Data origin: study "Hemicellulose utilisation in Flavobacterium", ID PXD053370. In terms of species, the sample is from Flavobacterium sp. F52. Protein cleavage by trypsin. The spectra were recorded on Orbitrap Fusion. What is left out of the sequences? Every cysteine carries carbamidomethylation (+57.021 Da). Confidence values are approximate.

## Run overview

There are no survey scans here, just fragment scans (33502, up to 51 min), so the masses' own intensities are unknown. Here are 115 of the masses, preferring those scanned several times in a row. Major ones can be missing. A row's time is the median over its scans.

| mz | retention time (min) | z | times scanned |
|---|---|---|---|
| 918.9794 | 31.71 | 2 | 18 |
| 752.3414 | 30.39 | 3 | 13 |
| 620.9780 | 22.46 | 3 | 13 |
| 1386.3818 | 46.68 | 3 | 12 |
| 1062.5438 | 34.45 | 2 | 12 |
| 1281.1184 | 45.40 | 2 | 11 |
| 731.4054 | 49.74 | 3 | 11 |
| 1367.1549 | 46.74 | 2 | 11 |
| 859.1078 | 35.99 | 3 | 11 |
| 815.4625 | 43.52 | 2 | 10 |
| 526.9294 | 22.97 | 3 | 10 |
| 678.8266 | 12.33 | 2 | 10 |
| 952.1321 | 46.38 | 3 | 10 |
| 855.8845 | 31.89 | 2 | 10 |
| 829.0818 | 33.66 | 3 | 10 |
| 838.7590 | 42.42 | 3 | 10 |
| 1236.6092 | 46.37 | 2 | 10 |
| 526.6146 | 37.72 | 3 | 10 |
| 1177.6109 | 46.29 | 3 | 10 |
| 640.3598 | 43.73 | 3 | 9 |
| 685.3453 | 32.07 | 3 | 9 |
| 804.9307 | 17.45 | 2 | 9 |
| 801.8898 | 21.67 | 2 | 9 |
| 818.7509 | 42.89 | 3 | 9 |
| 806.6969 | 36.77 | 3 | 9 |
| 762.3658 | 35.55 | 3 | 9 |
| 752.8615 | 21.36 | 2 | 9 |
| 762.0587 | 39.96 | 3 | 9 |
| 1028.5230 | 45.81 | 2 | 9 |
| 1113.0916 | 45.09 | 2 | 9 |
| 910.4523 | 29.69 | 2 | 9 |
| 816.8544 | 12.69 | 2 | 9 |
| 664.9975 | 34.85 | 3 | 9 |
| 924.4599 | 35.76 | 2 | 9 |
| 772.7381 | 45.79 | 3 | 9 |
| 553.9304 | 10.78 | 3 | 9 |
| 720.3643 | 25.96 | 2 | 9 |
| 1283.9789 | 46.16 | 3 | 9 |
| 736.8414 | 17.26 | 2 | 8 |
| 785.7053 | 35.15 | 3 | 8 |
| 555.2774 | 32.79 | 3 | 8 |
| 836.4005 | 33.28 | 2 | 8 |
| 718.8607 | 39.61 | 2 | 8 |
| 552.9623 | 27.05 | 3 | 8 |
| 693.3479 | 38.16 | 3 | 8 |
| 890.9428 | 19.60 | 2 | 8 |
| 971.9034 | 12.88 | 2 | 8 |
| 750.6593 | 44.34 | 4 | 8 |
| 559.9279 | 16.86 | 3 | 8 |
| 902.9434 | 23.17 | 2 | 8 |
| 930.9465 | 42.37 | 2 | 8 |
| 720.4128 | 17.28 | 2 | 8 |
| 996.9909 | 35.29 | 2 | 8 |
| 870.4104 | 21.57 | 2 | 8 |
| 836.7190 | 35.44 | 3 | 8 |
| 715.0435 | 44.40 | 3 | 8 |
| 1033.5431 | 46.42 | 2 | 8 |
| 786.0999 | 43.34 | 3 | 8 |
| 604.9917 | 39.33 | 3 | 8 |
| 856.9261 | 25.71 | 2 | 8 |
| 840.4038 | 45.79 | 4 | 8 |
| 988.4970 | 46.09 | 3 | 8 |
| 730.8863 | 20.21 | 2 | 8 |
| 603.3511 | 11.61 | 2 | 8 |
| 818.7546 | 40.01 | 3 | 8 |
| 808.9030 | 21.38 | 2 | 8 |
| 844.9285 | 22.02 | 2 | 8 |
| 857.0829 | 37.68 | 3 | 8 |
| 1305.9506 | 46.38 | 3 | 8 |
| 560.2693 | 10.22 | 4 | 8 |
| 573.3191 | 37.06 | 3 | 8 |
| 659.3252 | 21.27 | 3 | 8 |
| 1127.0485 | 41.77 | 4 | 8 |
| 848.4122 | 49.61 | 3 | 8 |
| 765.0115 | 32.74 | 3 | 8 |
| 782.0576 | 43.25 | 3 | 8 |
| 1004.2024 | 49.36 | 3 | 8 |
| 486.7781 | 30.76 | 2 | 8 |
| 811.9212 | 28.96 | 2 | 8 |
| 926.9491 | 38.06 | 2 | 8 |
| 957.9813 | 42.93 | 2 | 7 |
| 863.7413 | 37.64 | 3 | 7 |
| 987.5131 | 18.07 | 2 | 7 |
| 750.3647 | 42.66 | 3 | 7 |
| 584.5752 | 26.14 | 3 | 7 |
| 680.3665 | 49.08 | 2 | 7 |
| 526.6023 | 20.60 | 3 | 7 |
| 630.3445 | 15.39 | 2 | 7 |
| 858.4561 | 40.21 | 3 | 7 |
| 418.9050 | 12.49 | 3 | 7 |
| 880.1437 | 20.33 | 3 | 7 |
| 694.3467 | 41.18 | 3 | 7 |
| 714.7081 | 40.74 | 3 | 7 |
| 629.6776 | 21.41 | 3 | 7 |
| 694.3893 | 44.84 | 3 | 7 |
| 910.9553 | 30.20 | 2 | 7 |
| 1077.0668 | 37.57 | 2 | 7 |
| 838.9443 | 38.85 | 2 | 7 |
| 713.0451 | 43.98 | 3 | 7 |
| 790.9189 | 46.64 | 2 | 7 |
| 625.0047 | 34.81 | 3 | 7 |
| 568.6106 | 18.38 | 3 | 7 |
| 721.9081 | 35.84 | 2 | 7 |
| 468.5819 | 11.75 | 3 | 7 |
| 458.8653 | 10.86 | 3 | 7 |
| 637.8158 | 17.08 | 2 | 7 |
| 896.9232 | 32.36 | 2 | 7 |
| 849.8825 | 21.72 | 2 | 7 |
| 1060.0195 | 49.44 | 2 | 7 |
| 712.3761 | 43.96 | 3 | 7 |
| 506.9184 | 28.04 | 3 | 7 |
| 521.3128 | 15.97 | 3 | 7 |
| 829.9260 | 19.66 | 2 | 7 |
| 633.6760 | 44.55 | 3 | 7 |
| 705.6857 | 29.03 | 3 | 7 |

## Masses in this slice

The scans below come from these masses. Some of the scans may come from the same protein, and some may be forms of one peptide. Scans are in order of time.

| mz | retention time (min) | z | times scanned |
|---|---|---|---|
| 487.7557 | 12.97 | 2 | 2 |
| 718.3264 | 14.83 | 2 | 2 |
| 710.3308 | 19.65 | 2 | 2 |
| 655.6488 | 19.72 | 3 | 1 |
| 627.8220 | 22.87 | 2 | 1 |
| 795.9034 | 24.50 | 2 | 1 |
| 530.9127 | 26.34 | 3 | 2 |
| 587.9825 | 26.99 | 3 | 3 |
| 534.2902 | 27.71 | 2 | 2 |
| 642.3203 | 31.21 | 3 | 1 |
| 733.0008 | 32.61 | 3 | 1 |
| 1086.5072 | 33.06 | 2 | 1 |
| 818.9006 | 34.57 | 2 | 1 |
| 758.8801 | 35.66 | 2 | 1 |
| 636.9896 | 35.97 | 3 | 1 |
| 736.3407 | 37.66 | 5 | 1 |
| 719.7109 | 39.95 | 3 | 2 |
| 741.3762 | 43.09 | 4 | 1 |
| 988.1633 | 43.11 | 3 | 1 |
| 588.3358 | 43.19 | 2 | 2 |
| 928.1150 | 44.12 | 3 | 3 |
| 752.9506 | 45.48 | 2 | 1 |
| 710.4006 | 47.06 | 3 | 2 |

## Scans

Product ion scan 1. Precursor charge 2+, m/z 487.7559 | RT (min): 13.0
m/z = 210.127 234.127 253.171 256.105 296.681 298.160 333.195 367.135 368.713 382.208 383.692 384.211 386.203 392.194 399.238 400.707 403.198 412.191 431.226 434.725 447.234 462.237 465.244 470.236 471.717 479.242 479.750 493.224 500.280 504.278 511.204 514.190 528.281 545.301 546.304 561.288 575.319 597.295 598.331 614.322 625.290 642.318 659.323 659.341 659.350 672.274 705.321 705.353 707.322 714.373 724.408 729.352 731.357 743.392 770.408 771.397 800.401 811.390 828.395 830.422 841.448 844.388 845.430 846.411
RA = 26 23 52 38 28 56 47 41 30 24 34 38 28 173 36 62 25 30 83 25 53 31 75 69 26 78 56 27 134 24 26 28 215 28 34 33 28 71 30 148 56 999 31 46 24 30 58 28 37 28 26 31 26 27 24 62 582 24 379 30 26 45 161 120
Ions assigned: 253.171 b2-NH3, 333.195 y2, 382.208 b3-NH3, 399.238 b3, 447.234 y3, 479.242 precursor-NH3^2, 500.280 a4, 528.281 b4, 614.322 a5, 625.290 b5-NH3, 642.318 b5, 705.321 y5, 800.401 a6, 828.395 b6, 844.388 y6-NH3
Proposed peptides:
1) LREENWK [secure, 98%]

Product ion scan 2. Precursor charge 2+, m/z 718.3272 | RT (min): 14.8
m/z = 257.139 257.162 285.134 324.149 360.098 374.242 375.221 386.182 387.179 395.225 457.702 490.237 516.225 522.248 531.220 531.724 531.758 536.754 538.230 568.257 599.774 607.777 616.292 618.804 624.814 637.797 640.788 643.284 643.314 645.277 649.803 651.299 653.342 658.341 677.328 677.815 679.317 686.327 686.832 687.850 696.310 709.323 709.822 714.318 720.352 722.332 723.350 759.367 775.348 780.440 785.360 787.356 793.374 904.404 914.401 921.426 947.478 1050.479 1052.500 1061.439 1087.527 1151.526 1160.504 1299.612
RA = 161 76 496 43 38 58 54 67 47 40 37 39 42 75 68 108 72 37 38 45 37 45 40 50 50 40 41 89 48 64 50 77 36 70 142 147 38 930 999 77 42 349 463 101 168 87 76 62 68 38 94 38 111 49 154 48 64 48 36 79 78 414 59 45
Ions assigned: 257.139 a2, 285.134 b2, 375.221 y3, 386.182 b3, 457.702 b8^2, 531.220 b9^2, 640.788 y11-H2O^2, 643.284 b5, 645.277 b11^2, 649.803 y11^2, 651.299 y5, 658.341 y6-CH4SO, 686.327 a6, 696.310 b6-H2O, 709.323 precursor-H2O^2, 709.822 precursor-NH3^2, 714.318 b6, 722.332 y6, 785.360 b7, 793.374 y7, 904.404 y8-NH3, 914.401 b8, 921.426 y8, 1050.479 y9, 1061.439 b9, 1087.527 y10-CH4SO, 1151.526 y10, 1160.504 b10
Proposed peptides:
1) HFTEQAAEM[Oxidation]VEK [secure, 99%]

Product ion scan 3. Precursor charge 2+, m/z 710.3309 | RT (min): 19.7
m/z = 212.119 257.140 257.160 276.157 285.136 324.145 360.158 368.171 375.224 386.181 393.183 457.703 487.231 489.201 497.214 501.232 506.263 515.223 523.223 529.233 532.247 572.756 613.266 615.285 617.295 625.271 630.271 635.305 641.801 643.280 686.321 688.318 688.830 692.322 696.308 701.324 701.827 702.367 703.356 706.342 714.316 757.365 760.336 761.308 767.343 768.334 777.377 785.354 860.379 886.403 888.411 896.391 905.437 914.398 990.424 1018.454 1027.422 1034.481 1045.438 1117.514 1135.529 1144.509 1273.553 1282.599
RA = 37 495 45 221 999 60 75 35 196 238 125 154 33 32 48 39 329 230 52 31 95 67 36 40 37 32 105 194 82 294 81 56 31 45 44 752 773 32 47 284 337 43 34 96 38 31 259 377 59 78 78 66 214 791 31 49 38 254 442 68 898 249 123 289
Compared with scan 2, this peptide measures about 15.99 Da lighter. The peaks in common include scan 2's b2, b3, b5, b6, b7, b8, b8^2 and y3. Moved by the same mass, divided by the ion's charge: that scan's b9 to 1045.438, b9^2 to 523.223, b10 to 1144.509, y5 to 635.305, y6 to 706.342.
Ions assigned: 257.140 a2, 276.157 y2, 285.136 b2, 360.158 internal EMV, 368.171 b3-H2O, 375.224 y3, 386.181 b3, 393.183 b7^2, 457.703 b8^2, 487.231 a4, 489.201 internal EMVE, 497.214 b4-H2O, 506.263 y4, 515.223 b4, 523.223 b9^2, 572.756 b10^2, 615.285 a5, 617.295 y5-H2O, 625.271 b5-H2O, 635.305 y5, 641.801 y11^2, 643.280 b5, 686.321 a6, 696.308 b6-H2O, 701.324 precursor-H2O^2, 701.827 precursor-H2O^2 iso1, 706.342 y6, 714.316 b6, 757.365 a7, 767.343 b7-H2O, 768.334 b7-NH3, 777.377 y7, 785.354 b7, 886.403 a8, 888.411 y8-NH3, 896.391 b8-H2O, 905.437 y8, 914.398 b8, 1027.422 b9-H2O, 1034.481 y9, 1045.438 b9, 1117.514 y10-H2O, 1135.529 y10, 1144.509 b10, 1273.553 b11, 1282.599 y11
Proposed peptides:
1) HFTEQAAEMVEK [secure, 99%]

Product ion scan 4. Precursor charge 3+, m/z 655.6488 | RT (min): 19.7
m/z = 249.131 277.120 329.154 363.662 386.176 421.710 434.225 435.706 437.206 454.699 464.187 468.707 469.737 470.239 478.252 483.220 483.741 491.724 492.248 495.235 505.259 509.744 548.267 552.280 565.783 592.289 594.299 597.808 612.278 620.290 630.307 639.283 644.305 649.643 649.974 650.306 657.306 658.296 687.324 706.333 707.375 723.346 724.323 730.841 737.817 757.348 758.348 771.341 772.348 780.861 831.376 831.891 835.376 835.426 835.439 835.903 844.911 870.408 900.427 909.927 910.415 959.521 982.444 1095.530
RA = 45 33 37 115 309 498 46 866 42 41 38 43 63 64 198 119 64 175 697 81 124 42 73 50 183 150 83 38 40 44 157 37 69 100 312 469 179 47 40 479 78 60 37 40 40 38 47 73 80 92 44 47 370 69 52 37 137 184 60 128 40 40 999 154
Ions assigned: 277.120 b2, 329.154 b5^2, 386.176 b6^2, 434.225 y4, 435.706 b7^2, 483.220 y9-NH3^2, 483.741 b8-NH3^2, 491.724 y9^2, 492.248 b8^2, 505.259 y5, 548.267 y10^2, 565.783 b9^2, 592.289 y6, 597.808 y11^2, 630.307 b10^2, 639.283 b5-H2O, 649.643 precursor-H2O^3, 649.974 precursor-NH3^3, 650.306 precursor-NH3^3 iso1, 657.306 b5, 687.324 b11^2, 706.333 y7, 723.346 y13^2, 730.841 b12^2, 757.348 b13-H2O^2, 771.341 b6, 772.348 y14-NH3^2, 780.861 y14^2, 835.376 y8, 835.903 y15-H2O^2, 844.911 y15^2, 870.408 b7, 900.427 y16-H2O^2, 909.927 b16^2, 982.444 y9, 1095.530 y10
Proposed peptides:
1) FEKN[Deamidated]HNVIFENSAEASK [secure, 98%]

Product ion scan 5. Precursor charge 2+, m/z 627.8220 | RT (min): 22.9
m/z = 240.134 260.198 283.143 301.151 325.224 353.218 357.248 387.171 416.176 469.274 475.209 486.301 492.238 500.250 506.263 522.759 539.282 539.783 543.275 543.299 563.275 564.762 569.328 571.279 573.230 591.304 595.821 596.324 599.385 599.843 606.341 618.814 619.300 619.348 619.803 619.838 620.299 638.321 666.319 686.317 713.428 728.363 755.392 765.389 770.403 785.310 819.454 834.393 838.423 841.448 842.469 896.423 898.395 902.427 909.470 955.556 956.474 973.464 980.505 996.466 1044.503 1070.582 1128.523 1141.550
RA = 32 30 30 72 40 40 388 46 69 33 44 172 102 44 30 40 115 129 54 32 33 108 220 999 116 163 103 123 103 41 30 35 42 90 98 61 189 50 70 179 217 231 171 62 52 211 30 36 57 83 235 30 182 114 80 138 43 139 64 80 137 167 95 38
Ions assigned: 240.134 internal PAA, 260.198 y2, 325.224 a4, 353.218 b4, 357.248 y3, 387.171 internal PAAM[Oxidation], 500.250 b5, 522.759 y10^2, 539.282 y11-CH4SO^2, 539.783 y11-CH4SO^2 iso1, 569.328 y5, 571.279 y11^2, 573.230 internal PAAM[Oxidation]GE, 595.821 precursor-CH4SO^2, 596.324 precursor-CH4SO^2 iso1, 618.814 precursor-H2O^2, 686.317 b7, 755.392 y7, 834.393 b9-CH4SO, 838.423 y8-CH4SO, 898.395 b9, 902.427 y8, 909.470 y9-CH4SO, 973.464 y9, 980.505 y10-CH4SO, 1044.503 y10, 1141.550 y11
Proposed peptides:
1) IPAAM[Oxidation]GEPDPLK [secure, 99%]
Likely interfering peptide: GKDLENLPITR (2+), giving 301.151 b3, 486.301 y4, 543.275 b5, 599.385 y5, 713.428 y6, 770.403 b7, 842.469 y7, 955.556 y8, 1070.582 y9

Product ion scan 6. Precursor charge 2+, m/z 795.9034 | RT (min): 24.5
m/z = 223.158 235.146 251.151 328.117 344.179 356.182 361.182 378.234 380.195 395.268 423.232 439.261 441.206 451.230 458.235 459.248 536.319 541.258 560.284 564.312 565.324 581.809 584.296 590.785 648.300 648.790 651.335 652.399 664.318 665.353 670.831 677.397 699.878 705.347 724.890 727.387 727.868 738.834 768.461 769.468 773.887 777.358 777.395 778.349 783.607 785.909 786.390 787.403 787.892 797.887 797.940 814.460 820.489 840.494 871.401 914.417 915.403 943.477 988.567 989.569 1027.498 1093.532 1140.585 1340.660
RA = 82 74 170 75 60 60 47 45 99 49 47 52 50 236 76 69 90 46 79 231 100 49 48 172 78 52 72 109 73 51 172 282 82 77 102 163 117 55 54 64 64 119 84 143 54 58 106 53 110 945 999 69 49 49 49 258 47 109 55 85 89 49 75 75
Ions assigned: 223.158 a2, 251.151 b2, 361.182 y3, 380.195 b3, 441.206 y4-NH3, 451.230 b4, 458.235 y4, 536.319 a5, 564.312 b5, 670.831 y12^2, 677.397 b6, 727.387 y13^2, 777.358 y7, 787.403 precursor-NH3^2, 814.460 b7, 914.417 y8, 1027.498 y9, 1140.585 y10, 1340.660 y12
Proposed peptides:
1) HIEAIIHSMTPGER [secure, 99%]

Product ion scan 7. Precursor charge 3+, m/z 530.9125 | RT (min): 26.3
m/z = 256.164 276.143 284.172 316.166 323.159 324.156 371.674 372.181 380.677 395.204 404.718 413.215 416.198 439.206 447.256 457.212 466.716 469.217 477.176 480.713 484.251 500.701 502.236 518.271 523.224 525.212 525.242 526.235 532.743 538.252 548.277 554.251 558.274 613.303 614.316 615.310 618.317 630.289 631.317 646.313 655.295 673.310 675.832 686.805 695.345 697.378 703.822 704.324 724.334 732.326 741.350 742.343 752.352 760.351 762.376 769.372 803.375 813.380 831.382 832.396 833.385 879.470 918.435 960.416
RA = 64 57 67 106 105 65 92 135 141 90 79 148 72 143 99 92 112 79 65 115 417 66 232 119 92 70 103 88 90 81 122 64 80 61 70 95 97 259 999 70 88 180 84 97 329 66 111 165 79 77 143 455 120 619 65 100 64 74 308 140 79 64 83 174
Ions assigned: 284.172 y2, 316.166 y5^2, 371.674 b7-H2O^2, 380.677 b7^2, 395.204 y3-H2O, 413.215 y3, 416.198 b8^2, 439.206 internal PFHG, 469.217 b4, 480.713 b9^2, 484.251 y4, 525.242 precursor-NH3^3, 526.235 b5, 554.251 b10^2, 613.303 y5-H2O, 630.289 y11^2, 631.317 y5, 655.295 b6-H2O, 673.310 b6, 703.822 y12^2, 704.324 y12^2 iso1, 742.343 b7-H2O, 752.352 y13^2, 760.351 b7, 813.380 b8-H2O, 831.382 b8, 918.435 y8, 960.416 b9
Proposed peptides:
1) SPFHGFSAEFAEHK [secure, 99%]

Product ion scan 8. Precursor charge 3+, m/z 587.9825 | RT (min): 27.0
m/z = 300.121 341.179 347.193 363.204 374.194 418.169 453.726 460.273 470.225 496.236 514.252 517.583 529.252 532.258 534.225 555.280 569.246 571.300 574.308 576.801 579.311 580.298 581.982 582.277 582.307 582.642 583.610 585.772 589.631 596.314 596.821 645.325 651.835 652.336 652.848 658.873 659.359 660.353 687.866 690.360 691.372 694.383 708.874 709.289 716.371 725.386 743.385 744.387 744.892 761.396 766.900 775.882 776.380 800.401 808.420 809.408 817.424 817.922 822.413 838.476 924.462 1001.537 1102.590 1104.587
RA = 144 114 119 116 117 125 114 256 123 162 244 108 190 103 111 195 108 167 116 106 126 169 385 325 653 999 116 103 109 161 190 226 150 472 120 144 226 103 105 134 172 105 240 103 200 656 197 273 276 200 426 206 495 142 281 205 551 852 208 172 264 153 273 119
Ions assigned: 347.193 y3, 363.204 y6^2, 453.726 b8-H2O^2, 460.273 y4, 529.252 b5-H2O, 571.300 y5-NH3, 581.982 precursor-H2O^3, 582.307 precursor-NH3^3, 582.642 precursor-NH3^3 iso1, 651.835 b11^2, 658.873 y11^2, 660.353 b6, 716.371 y12^2, 725.386 y6, 743.385 b7-H2O, 744.387 b7-NH3, 761.396 b7, 766.900 y13^2, 808.420 b14^2, 817.424 y14^2, 817.922 y14^2 iso1, 838.476 y7, 924.462 b8, 1001.537 y8, 1102.590 y9
Proposed peptides:
1) KTTDTITYLHQIAEK [secure, 99%]

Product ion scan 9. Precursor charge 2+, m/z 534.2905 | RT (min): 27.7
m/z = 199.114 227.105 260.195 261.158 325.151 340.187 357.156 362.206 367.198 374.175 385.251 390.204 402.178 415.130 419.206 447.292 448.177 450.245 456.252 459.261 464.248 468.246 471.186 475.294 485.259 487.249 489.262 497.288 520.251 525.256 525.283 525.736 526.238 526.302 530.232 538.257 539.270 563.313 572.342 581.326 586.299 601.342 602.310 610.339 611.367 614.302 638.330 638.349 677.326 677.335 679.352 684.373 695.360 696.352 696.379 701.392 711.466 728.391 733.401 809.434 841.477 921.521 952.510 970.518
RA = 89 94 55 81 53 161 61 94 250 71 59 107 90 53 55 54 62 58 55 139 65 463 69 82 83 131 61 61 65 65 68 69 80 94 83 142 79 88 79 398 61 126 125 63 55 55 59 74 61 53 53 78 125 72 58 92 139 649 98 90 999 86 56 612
Ions assigned: 227.105 b2, 261.158 internal LF, 340.187 b3, 362.206 internal FLT, 367.198 y3, 390.204 internal ELF, 459.261 a4, 468.246 y4, 487.249 b4, 525.283 precursor-H2O^2, 563.313 y5-H2O, 581.326 y5, 701.392 b6, 728.391 y6, 841.477 y7, 952.510 y8-H2O, 970.518 y8
Proposed peptides:
1) PELFLTYGK [secure, 99%]

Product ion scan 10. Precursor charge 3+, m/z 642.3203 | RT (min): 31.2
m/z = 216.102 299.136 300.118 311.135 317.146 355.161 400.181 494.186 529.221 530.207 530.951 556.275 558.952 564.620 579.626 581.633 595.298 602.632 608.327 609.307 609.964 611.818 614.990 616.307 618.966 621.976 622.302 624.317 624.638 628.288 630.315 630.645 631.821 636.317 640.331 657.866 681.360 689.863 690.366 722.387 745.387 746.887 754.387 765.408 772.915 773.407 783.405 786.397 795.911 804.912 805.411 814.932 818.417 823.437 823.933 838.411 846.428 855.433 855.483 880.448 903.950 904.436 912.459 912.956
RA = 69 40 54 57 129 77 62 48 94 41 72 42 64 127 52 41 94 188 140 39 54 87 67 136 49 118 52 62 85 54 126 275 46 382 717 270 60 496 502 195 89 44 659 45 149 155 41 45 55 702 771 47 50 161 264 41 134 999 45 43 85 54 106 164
Ions assigned: 216.102 b2, 299.136 b3-H2O, 300.118 b3-NH3, 317.146 b3, 400.181 b4-H2O, 529.221 b5-H2O, 530.207 b5-NH3, 611.818 y9^2, 628.288 b6-H2O, 631.821 y10-NH3^2, 636.317 precursor-H2O^3, 640.331 y10^2, 657.866 y11-CH4SO^2, 681.360 y11-NH3^2, 689.863 y11^2, 690.366 y11^2 iso1, 722.387 y12-CH4SO^2, 745.387 y12-H2O^2, 754.387 y12^2, 772.915 y13-CH4SO^2, 795.911 y13-H2O^2, 804.912 y13^2, 805.411 y13^2 iso1, 823.437 y14-CH4SO^2, 823.933 y14-CH4SO^2 iso1, 846.428 y14-H2O^2, 855.433 y14^2, 903.950 y15-NH3^2, 912.459 y15^2, 912.956 y15^2 iso1
Proposed peptides:
1) TNTTEVGLEM[Oxidation]QFLNRR [probable, 90%]

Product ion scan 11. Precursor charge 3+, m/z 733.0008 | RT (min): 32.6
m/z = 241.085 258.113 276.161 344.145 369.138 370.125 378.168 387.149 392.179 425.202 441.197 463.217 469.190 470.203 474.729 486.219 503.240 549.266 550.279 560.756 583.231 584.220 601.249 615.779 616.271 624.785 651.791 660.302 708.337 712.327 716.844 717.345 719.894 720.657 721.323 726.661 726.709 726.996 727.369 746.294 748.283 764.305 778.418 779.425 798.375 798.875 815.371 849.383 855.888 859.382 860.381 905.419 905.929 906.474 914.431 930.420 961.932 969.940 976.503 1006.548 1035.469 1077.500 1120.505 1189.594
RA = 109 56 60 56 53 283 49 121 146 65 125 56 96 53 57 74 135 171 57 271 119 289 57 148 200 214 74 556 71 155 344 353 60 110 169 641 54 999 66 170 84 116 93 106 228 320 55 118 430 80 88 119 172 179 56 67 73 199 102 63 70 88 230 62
Ions assigned: nothing assigned
Proposed peptides: unassigned

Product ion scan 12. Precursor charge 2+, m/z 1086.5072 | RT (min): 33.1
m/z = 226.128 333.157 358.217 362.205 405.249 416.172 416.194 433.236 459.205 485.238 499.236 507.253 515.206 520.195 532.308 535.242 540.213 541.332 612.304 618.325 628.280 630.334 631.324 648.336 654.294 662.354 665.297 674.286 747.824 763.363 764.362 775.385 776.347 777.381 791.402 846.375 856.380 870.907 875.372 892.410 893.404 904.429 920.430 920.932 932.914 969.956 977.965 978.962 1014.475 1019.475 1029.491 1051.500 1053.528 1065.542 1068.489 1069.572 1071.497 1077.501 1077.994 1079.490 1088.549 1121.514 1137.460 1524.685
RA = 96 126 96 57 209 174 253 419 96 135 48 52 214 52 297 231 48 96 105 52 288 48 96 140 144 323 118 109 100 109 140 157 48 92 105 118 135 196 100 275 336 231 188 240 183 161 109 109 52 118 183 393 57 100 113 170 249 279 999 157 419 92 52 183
Ions assigned: 333.157 b3, 362.205 y3, 416.194 b4-H2O, 433.236 y4, 459.205 internal TLDE, 507.253 a5, 532.308 y5, 535.242 b5, 630.334 b6-H2O, 648.336 b6, 763.363 b7, 775.385 y7, 875.372 b8-NH3, 892.410 b8, 904.429 y8, 920.430 y16^2, 920.932 y16^2 iso1, 1051.500 y9, 1077.501 precursor-H2O^2, 1077.994 precursor-NH3^2, 1121.514 b10, 1524.685 y13
Proposed peptides:
1) FANTTLDETQFENEVASQK [secure, 99%]

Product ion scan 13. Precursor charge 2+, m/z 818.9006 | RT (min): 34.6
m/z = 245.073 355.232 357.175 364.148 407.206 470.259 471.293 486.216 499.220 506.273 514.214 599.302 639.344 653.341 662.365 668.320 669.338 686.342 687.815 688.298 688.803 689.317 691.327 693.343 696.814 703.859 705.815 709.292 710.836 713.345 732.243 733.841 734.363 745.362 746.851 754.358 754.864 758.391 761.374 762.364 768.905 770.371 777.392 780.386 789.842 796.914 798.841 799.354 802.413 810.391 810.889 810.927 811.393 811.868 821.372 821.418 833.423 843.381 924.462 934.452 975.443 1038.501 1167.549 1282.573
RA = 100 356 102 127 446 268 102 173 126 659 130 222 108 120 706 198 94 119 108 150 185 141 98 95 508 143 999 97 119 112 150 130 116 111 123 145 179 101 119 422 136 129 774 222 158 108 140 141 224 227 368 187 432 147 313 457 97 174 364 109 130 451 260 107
Ions assigned: 355.232 b3, 357.175 internal LQD, 407.206 y3, 470.259 b4, 486.216 internal LQDE, 506.273 y4, 599.302 b5, 662.365 y6, 696.814 y12-H2O^2, 705.815 y12^2, 713.345 b6, 762.364 y13^2, 777.392 y7, 810.391 precursor-NH3^2, 810.889 precursor-NH3^2 iso1, 811.393 precursor-NH3^2 iso2, 843.381 b7-NH3, 924.462 y8, 975.443 b8, 1038.501 y9, 1167.549 y10, 1282.573 y11
Proposed peptides:
1) ILQDENFDGVVTMR [secure, 99%]

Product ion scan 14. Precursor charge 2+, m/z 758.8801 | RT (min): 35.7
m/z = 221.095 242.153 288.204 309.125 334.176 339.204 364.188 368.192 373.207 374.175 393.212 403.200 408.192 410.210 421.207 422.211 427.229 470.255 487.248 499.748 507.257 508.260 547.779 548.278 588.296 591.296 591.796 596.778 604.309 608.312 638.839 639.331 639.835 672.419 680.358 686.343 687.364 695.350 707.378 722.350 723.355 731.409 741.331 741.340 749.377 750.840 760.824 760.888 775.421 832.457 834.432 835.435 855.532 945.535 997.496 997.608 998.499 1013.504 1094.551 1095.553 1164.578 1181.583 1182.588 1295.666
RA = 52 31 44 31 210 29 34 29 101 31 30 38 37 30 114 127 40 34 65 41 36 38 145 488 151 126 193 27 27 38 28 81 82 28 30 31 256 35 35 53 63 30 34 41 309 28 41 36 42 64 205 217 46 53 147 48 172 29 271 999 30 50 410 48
Ions assigned: 422.211 b4, 499.748 y8^2, 508.260 y4, 548.278 y9^2, 604.309 y5-NH3, 723.355 y12^2, 835.435 y7, 998.499 y8, 1095.553 y9
Proposed peptides:
1) ANVHPYDVIVSM[Oxidation]R [probable, 90%]
Likely interfering peptide: GYLSPYFVTNPEK (2+), giving 334.176 b3, 373.207 y3, 421.207 b4, 487.248 y4, 588.296 y5, 687.364 y6, 834.432 y7, 997.496 y8, 1094.551 y9, 1181.583 y10

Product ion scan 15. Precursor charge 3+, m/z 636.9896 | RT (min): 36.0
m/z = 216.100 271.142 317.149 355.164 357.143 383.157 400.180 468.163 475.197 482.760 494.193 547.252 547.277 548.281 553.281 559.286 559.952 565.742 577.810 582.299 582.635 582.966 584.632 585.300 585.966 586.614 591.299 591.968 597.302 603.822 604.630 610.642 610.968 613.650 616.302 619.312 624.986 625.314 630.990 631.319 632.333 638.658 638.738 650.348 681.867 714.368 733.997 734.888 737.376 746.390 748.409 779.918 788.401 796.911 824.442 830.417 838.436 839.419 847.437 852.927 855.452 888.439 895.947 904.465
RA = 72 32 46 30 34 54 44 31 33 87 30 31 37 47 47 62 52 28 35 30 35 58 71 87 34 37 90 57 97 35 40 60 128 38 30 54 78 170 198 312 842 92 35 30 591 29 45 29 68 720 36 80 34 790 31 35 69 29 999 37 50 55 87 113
Relative to scan 10, this peptide measures about 15.99 Da lighter. Recurring here: scan 10's b2. Moved by the same mass, divided by the ion's charge: scan 10's y9^2 to 603.822, y10^2 to 632.333, y11^2 to 681.867, y12^2 to 746.390, y13^2 to 796.911.
Ions assigned: 216.100 b2, 400.180 b4-H2O, 482.760 y7^2, 547.277 y8^2, 603.822 y9^2, 630.990 precursor-H2O^3, 631.319 precursor-NH3^3, 632.333 y10^2, 681.867 y11^2, 737.376 y12-H2O^2, 746.390 y12^2, 788.401 y13-NH3^2, 796.911 y13^2, 838.436 y14-H2O^2, 847.437 y14^2, 895.947 y15-NH3^2, 904.465 y15^2
Proposed peptides:
1) TNTTEVGLEMQFLNRR [secure, 99%]

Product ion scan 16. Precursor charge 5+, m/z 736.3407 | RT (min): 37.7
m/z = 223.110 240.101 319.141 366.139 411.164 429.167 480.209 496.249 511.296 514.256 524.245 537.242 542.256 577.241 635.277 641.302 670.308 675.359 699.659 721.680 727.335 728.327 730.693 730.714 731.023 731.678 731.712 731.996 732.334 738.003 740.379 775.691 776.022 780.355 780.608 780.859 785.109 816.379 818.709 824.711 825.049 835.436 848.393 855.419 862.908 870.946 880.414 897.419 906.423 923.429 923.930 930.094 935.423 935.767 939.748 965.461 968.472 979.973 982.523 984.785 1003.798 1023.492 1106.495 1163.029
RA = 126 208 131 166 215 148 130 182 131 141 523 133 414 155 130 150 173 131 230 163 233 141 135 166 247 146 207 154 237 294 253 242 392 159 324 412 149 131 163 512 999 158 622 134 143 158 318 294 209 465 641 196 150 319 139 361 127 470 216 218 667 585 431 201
Ions assigned: 240.101 b2-H2O, 319.141 internal GFN, 411.164 b4-H2O, 429.167 b4, 511.296 y4, 524.245 b5-H2O, 542.256 b5, 670.308 b6, 699.659 y17^3, 727.335 b7, 738.003 y18^3, 775.691 y19^3, 776.022 y19^3 iso1, 818.709 b21^3, 824.711 y20^3, 825.049 y20^3 iso1, 835.436 y7-H2O, 848.393 y21^3, 897.419 y22^3, 935.423 y23^3, 968.472 y8, 1106.495 y18^2, 1163.029 y19^2
Proposed peptides:
1) EQGNIQGFNFAFIDGHYNYHTQQDDVQHLNK [probable, 90%]

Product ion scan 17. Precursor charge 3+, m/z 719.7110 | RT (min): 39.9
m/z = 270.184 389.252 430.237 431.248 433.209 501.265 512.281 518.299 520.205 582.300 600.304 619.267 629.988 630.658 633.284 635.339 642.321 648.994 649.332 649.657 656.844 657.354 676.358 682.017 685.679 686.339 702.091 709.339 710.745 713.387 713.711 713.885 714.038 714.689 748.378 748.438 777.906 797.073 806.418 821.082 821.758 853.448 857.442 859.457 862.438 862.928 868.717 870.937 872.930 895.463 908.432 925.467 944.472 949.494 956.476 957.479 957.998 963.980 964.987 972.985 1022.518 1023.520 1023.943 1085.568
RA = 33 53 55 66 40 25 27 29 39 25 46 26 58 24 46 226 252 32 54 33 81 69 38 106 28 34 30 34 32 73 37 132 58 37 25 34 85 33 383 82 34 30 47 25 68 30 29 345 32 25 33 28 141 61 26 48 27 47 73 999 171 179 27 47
Ions assigned: 270.184 b3, 430.237 y4, 433.209 internal VGFE, 600.304 y11^2, 629.988 y17^3, 642.321 y6, 648.994 y18^3, 649.332 y18^3 iso1, 656.844 y12^2, 682.017 y19^3, 713.387 y13^2, 713.711 precursor-H2O^3, 714.038 precursor-NH3^3, 777.906 y14^2, 806.418 y15^2, 857.442 y8, 870.937 y16^2, 944.472 y17^2, 963.980 y18-H2O^2, 972.985 y18^2, 1022.518 y19^2, 1085.568 y10
Proposed peptides:
1) IVGFEGEILNDISKPDGTPR [secure, 99%]

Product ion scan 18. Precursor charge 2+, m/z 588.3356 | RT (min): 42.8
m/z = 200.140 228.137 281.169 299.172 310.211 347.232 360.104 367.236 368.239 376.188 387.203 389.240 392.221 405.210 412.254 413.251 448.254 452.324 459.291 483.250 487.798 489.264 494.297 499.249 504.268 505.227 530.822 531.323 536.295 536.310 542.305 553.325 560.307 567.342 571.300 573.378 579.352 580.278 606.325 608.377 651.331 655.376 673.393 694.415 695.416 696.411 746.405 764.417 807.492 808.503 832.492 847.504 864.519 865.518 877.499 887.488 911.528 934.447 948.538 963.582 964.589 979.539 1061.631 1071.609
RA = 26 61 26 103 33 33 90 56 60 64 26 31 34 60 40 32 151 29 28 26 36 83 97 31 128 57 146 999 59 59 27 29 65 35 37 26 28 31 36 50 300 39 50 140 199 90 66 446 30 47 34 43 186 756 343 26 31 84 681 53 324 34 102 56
Ions assigned: 200.140 a2, 228.137 b2, 299.172 b3, 376.188 internal LFD, 389.240 y3, 412.254 b4, 504.268 y4, 505.227 internal FDLE, 531.323 y9^2, 651.331 y5, 655.376 b6-NH3, 746.405 y6-H2O, 764.417 y6, 877.499 y7, 948.538 y8, 1061.631 y9
Proposed peptides:
1) NLALLFDLEK [secure, 99%]
Likely interfering peptide: LPVGISLFSLK (2+), giving 310.211 b3, 347.232 y3, 367.236 b4, 494.297 y4, 694.415 y6, 864.519 y8, 963.582 y9

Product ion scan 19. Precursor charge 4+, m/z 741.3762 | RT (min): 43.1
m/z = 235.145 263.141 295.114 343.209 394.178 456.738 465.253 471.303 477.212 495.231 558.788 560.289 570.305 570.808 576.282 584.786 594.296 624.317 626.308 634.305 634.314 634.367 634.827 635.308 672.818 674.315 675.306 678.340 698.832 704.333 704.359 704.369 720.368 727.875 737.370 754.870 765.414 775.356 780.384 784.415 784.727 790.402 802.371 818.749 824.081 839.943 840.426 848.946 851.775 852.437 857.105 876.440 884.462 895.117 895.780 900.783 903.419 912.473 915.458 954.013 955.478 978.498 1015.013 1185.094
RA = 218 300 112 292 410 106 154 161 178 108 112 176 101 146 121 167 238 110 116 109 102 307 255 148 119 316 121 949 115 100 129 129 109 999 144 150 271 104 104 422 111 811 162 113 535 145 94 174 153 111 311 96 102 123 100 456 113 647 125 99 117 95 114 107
Ions assigned: 235.145 a2, 263.141 b2, 343.209 y3, 394.178 b3, 456.738 y7^2, 471.303 y4, 570.305 y9^2, 576.282 b5-H2O, 594.296 b5, 626.308 y10-NH3^2, 634.305 b11^2, 634.367 y5, 634.827 y10^2, 674.315 internal PDKDFA, 678.340 y11^2, 727.875 y12^2, 754.870 b13^2, 765.414 y6, 784.415 y13^2, 790.402 y20^3, 824.081 y21^3, 839.943 y14-NH3^2, 857.105 y22^3, 900.783 y23^3, 912.473 y7, 1015.013 y17^2, 1185.094 y20^2
Proposed peptides:
1) VYMVTPDKDFAQLVSENIFMYKPAR [secure, 99%]

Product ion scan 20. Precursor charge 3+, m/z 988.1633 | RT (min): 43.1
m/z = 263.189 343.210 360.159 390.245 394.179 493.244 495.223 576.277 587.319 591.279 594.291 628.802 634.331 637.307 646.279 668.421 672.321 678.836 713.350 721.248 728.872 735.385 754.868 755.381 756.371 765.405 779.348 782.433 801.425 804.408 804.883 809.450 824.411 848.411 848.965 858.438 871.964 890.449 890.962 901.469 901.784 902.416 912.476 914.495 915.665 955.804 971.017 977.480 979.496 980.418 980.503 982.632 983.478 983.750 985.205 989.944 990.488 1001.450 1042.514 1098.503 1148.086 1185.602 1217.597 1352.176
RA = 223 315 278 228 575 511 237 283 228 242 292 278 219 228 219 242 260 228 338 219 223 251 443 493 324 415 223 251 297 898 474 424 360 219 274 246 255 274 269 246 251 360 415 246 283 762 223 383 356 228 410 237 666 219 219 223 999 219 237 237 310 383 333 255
The same neutral mass as scan 19, at another charge and at about the same time. The peaks in common include that scan's b3, b5, b13^2, y3, y6 and y7.
Ions assigned: 343.210 y3, 394.179 b3, 493.244 b4, 576.277 b5-H2O, 594.291 b5, 754.868 b13^2, 765.405 y6, 804.408 b14^2, 912.476 y7
Proposed peptides:
1) VYMVTPDKDFAQLVSENIFMYKPAR [probable, 90%]

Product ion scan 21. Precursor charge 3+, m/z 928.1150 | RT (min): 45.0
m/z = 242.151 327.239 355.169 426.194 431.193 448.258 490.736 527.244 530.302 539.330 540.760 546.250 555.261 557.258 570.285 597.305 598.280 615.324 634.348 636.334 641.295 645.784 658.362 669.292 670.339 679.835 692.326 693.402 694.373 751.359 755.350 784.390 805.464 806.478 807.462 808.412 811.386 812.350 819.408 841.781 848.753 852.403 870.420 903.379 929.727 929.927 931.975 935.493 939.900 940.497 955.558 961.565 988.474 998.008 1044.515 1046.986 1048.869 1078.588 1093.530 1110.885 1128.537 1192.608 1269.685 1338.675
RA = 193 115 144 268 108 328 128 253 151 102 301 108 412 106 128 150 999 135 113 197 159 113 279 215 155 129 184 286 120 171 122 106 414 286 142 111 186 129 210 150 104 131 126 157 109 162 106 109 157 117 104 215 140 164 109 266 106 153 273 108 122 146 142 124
Ions assigned: nothing assigned
Proposed peptides: no peptide assigned

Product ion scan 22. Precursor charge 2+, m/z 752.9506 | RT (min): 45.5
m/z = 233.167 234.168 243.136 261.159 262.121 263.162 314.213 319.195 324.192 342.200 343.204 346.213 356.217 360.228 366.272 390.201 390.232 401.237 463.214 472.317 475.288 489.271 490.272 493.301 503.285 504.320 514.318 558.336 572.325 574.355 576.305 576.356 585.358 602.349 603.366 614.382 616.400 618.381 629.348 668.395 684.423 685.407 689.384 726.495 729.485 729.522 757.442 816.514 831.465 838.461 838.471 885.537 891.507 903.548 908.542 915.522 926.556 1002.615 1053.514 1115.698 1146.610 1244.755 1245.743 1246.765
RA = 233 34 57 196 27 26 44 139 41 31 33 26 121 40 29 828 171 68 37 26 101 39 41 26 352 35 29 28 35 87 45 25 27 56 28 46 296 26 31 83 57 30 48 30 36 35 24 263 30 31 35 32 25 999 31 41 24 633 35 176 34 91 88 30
Ions assigned: 261.159 b2, 319.195 y3, 324.192 internal ELV-H2O, 342.200 internal ELV, 356.217 internal IEL, 390.201 b3, 390.232 y4, 401.237 internal SSLI, 475.288 a4, 493.301 y10-NH3^2, 503.285 b4, 574.355 a5, 602.349 b5, 616.400 y6, 689.384 b6, 729.485 y7, 816.514 y8, 885.537 y9-H2O, 903.548 y9, 1002.615 y10, 1115.698 y11
Proposed peptides:
1) FIELVSSLILATAK [secure, 99%]

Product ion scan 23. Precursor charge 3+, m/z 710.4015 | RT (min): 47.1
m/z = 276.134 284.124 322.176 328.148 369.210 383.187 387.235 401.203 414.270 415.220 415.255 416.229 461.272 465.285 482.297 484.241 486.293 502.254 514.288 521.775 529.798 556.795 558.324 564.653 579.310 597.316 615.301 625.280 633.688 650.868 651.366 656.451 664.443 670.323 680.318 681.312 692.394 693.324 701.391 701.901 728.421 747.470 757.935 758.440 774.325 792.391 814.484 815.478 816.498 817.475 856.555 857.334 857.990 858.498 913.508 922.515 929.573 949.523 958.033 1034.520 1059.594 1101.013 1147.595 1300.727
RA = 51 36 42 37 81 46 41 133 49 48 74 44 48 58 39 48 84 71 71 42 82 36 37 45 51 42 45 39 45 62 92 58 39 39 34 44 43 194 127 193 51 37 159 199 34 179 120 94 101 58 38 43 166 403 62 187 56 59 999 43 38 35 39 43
Ions assigned: 401.203 internal IAES, 415.220 b4, 415.255 internal SLIT, 461.272 y4, 465.285 y8^2, 484.241 b5-H2O, 502.254 b5, 529.798 y9^2, 597.316 b6-H2O, 650.868 y11^2, 651.366 y11^2 iso1, 692.394 y12-H2O^2, 701.391 y12^2, 728.421 b7, 757.935 y13^2, 758.440 y13^2 iso1, 814.484 y14^2, 816.498 y7, 857.990 y15^2, 913.508 y16-H2O^2, 922.515 y16^2, 929.573 y8, 949.523 y17-NH3^2, 958.033 y17^2, 1300.727 y11
Proposed peptides:
1) TIAESLITLEEILEIADKK [secure, 99%]

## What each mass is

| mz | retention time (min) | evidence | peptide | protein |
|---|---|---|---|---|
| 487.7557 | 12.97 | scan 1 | LREENWK | - |
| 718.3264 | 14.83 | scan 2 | HFTEQAAEM[Oxidation]VEK | - |
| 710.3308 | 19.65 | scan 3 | HFTEQAAEMVEK | - |
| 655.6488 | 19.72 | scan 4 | FEKN[Deamidated]HNVIFENSAEASK | - |
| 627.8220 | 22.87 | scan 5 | IPAAM[Oxidation]GEPDPLK | - |
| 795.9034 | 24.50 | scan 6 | HIEAIIHSMTPGER | - |
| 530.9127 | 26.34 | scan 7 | SPFHGFSAEFAEHK | DUF58 multi-domain protein (A0A444W2S3) |
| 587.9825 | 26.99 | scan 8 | KTTDTITYLHQIAEK | DUF58 multi-domain protein (A0A444W2S3) |
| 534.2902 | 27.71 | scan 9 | PELFLTYGK | - |
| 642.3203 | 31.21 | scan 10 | TNTTEVGLEM[Oxidation]QFLNRR | - |
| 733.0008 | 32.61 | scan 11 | unassigned | - |
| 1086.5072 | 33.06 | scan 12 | FANTTLDETQFENEVASQK | - |
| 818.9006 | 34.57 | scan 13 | ILQDENFDGVVTMR | - |
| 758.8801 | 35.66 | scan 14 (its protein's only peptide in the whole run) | ANVHPYDVIVSM[Oxidation]R | DNA mismatch repair protein (A0AAI8GAW9) (rests on one peptide) |
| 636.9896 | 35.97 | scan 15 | TNTTEVGLEMQFLNRR | - |
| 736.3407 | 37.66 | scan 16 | EQGNIQGFNFAFIDGHYNYHTQQDDVQHLNK | - |
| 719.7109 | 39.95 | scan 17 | IVGFEGEILNDISKPDGTPR | - |
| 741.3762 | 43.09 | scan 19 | VYMVTPDKDFAQLVSENIFMYKPAR | - |
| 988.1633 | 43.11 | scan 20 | VYMVTPDKDFAQLVSENIFMYKPAR | - |
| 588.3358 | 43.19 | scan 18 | NLALLFDLEK | - |
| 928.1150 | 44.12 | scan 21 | unassigned | - |
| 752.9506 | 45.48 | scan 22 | FIELVSSLILATAK | - |
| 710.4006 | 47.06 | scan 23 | TIAESLITLEEILEIADKK | - |

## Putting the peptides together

- Scans 7 and 8: 2 peptides of DUF58 multi-domain protein (NU08_0946, A0A444W2S3, Flavobacterium anhuiense). These scans cover residues 34-47 and 169-183 of its 308 residues.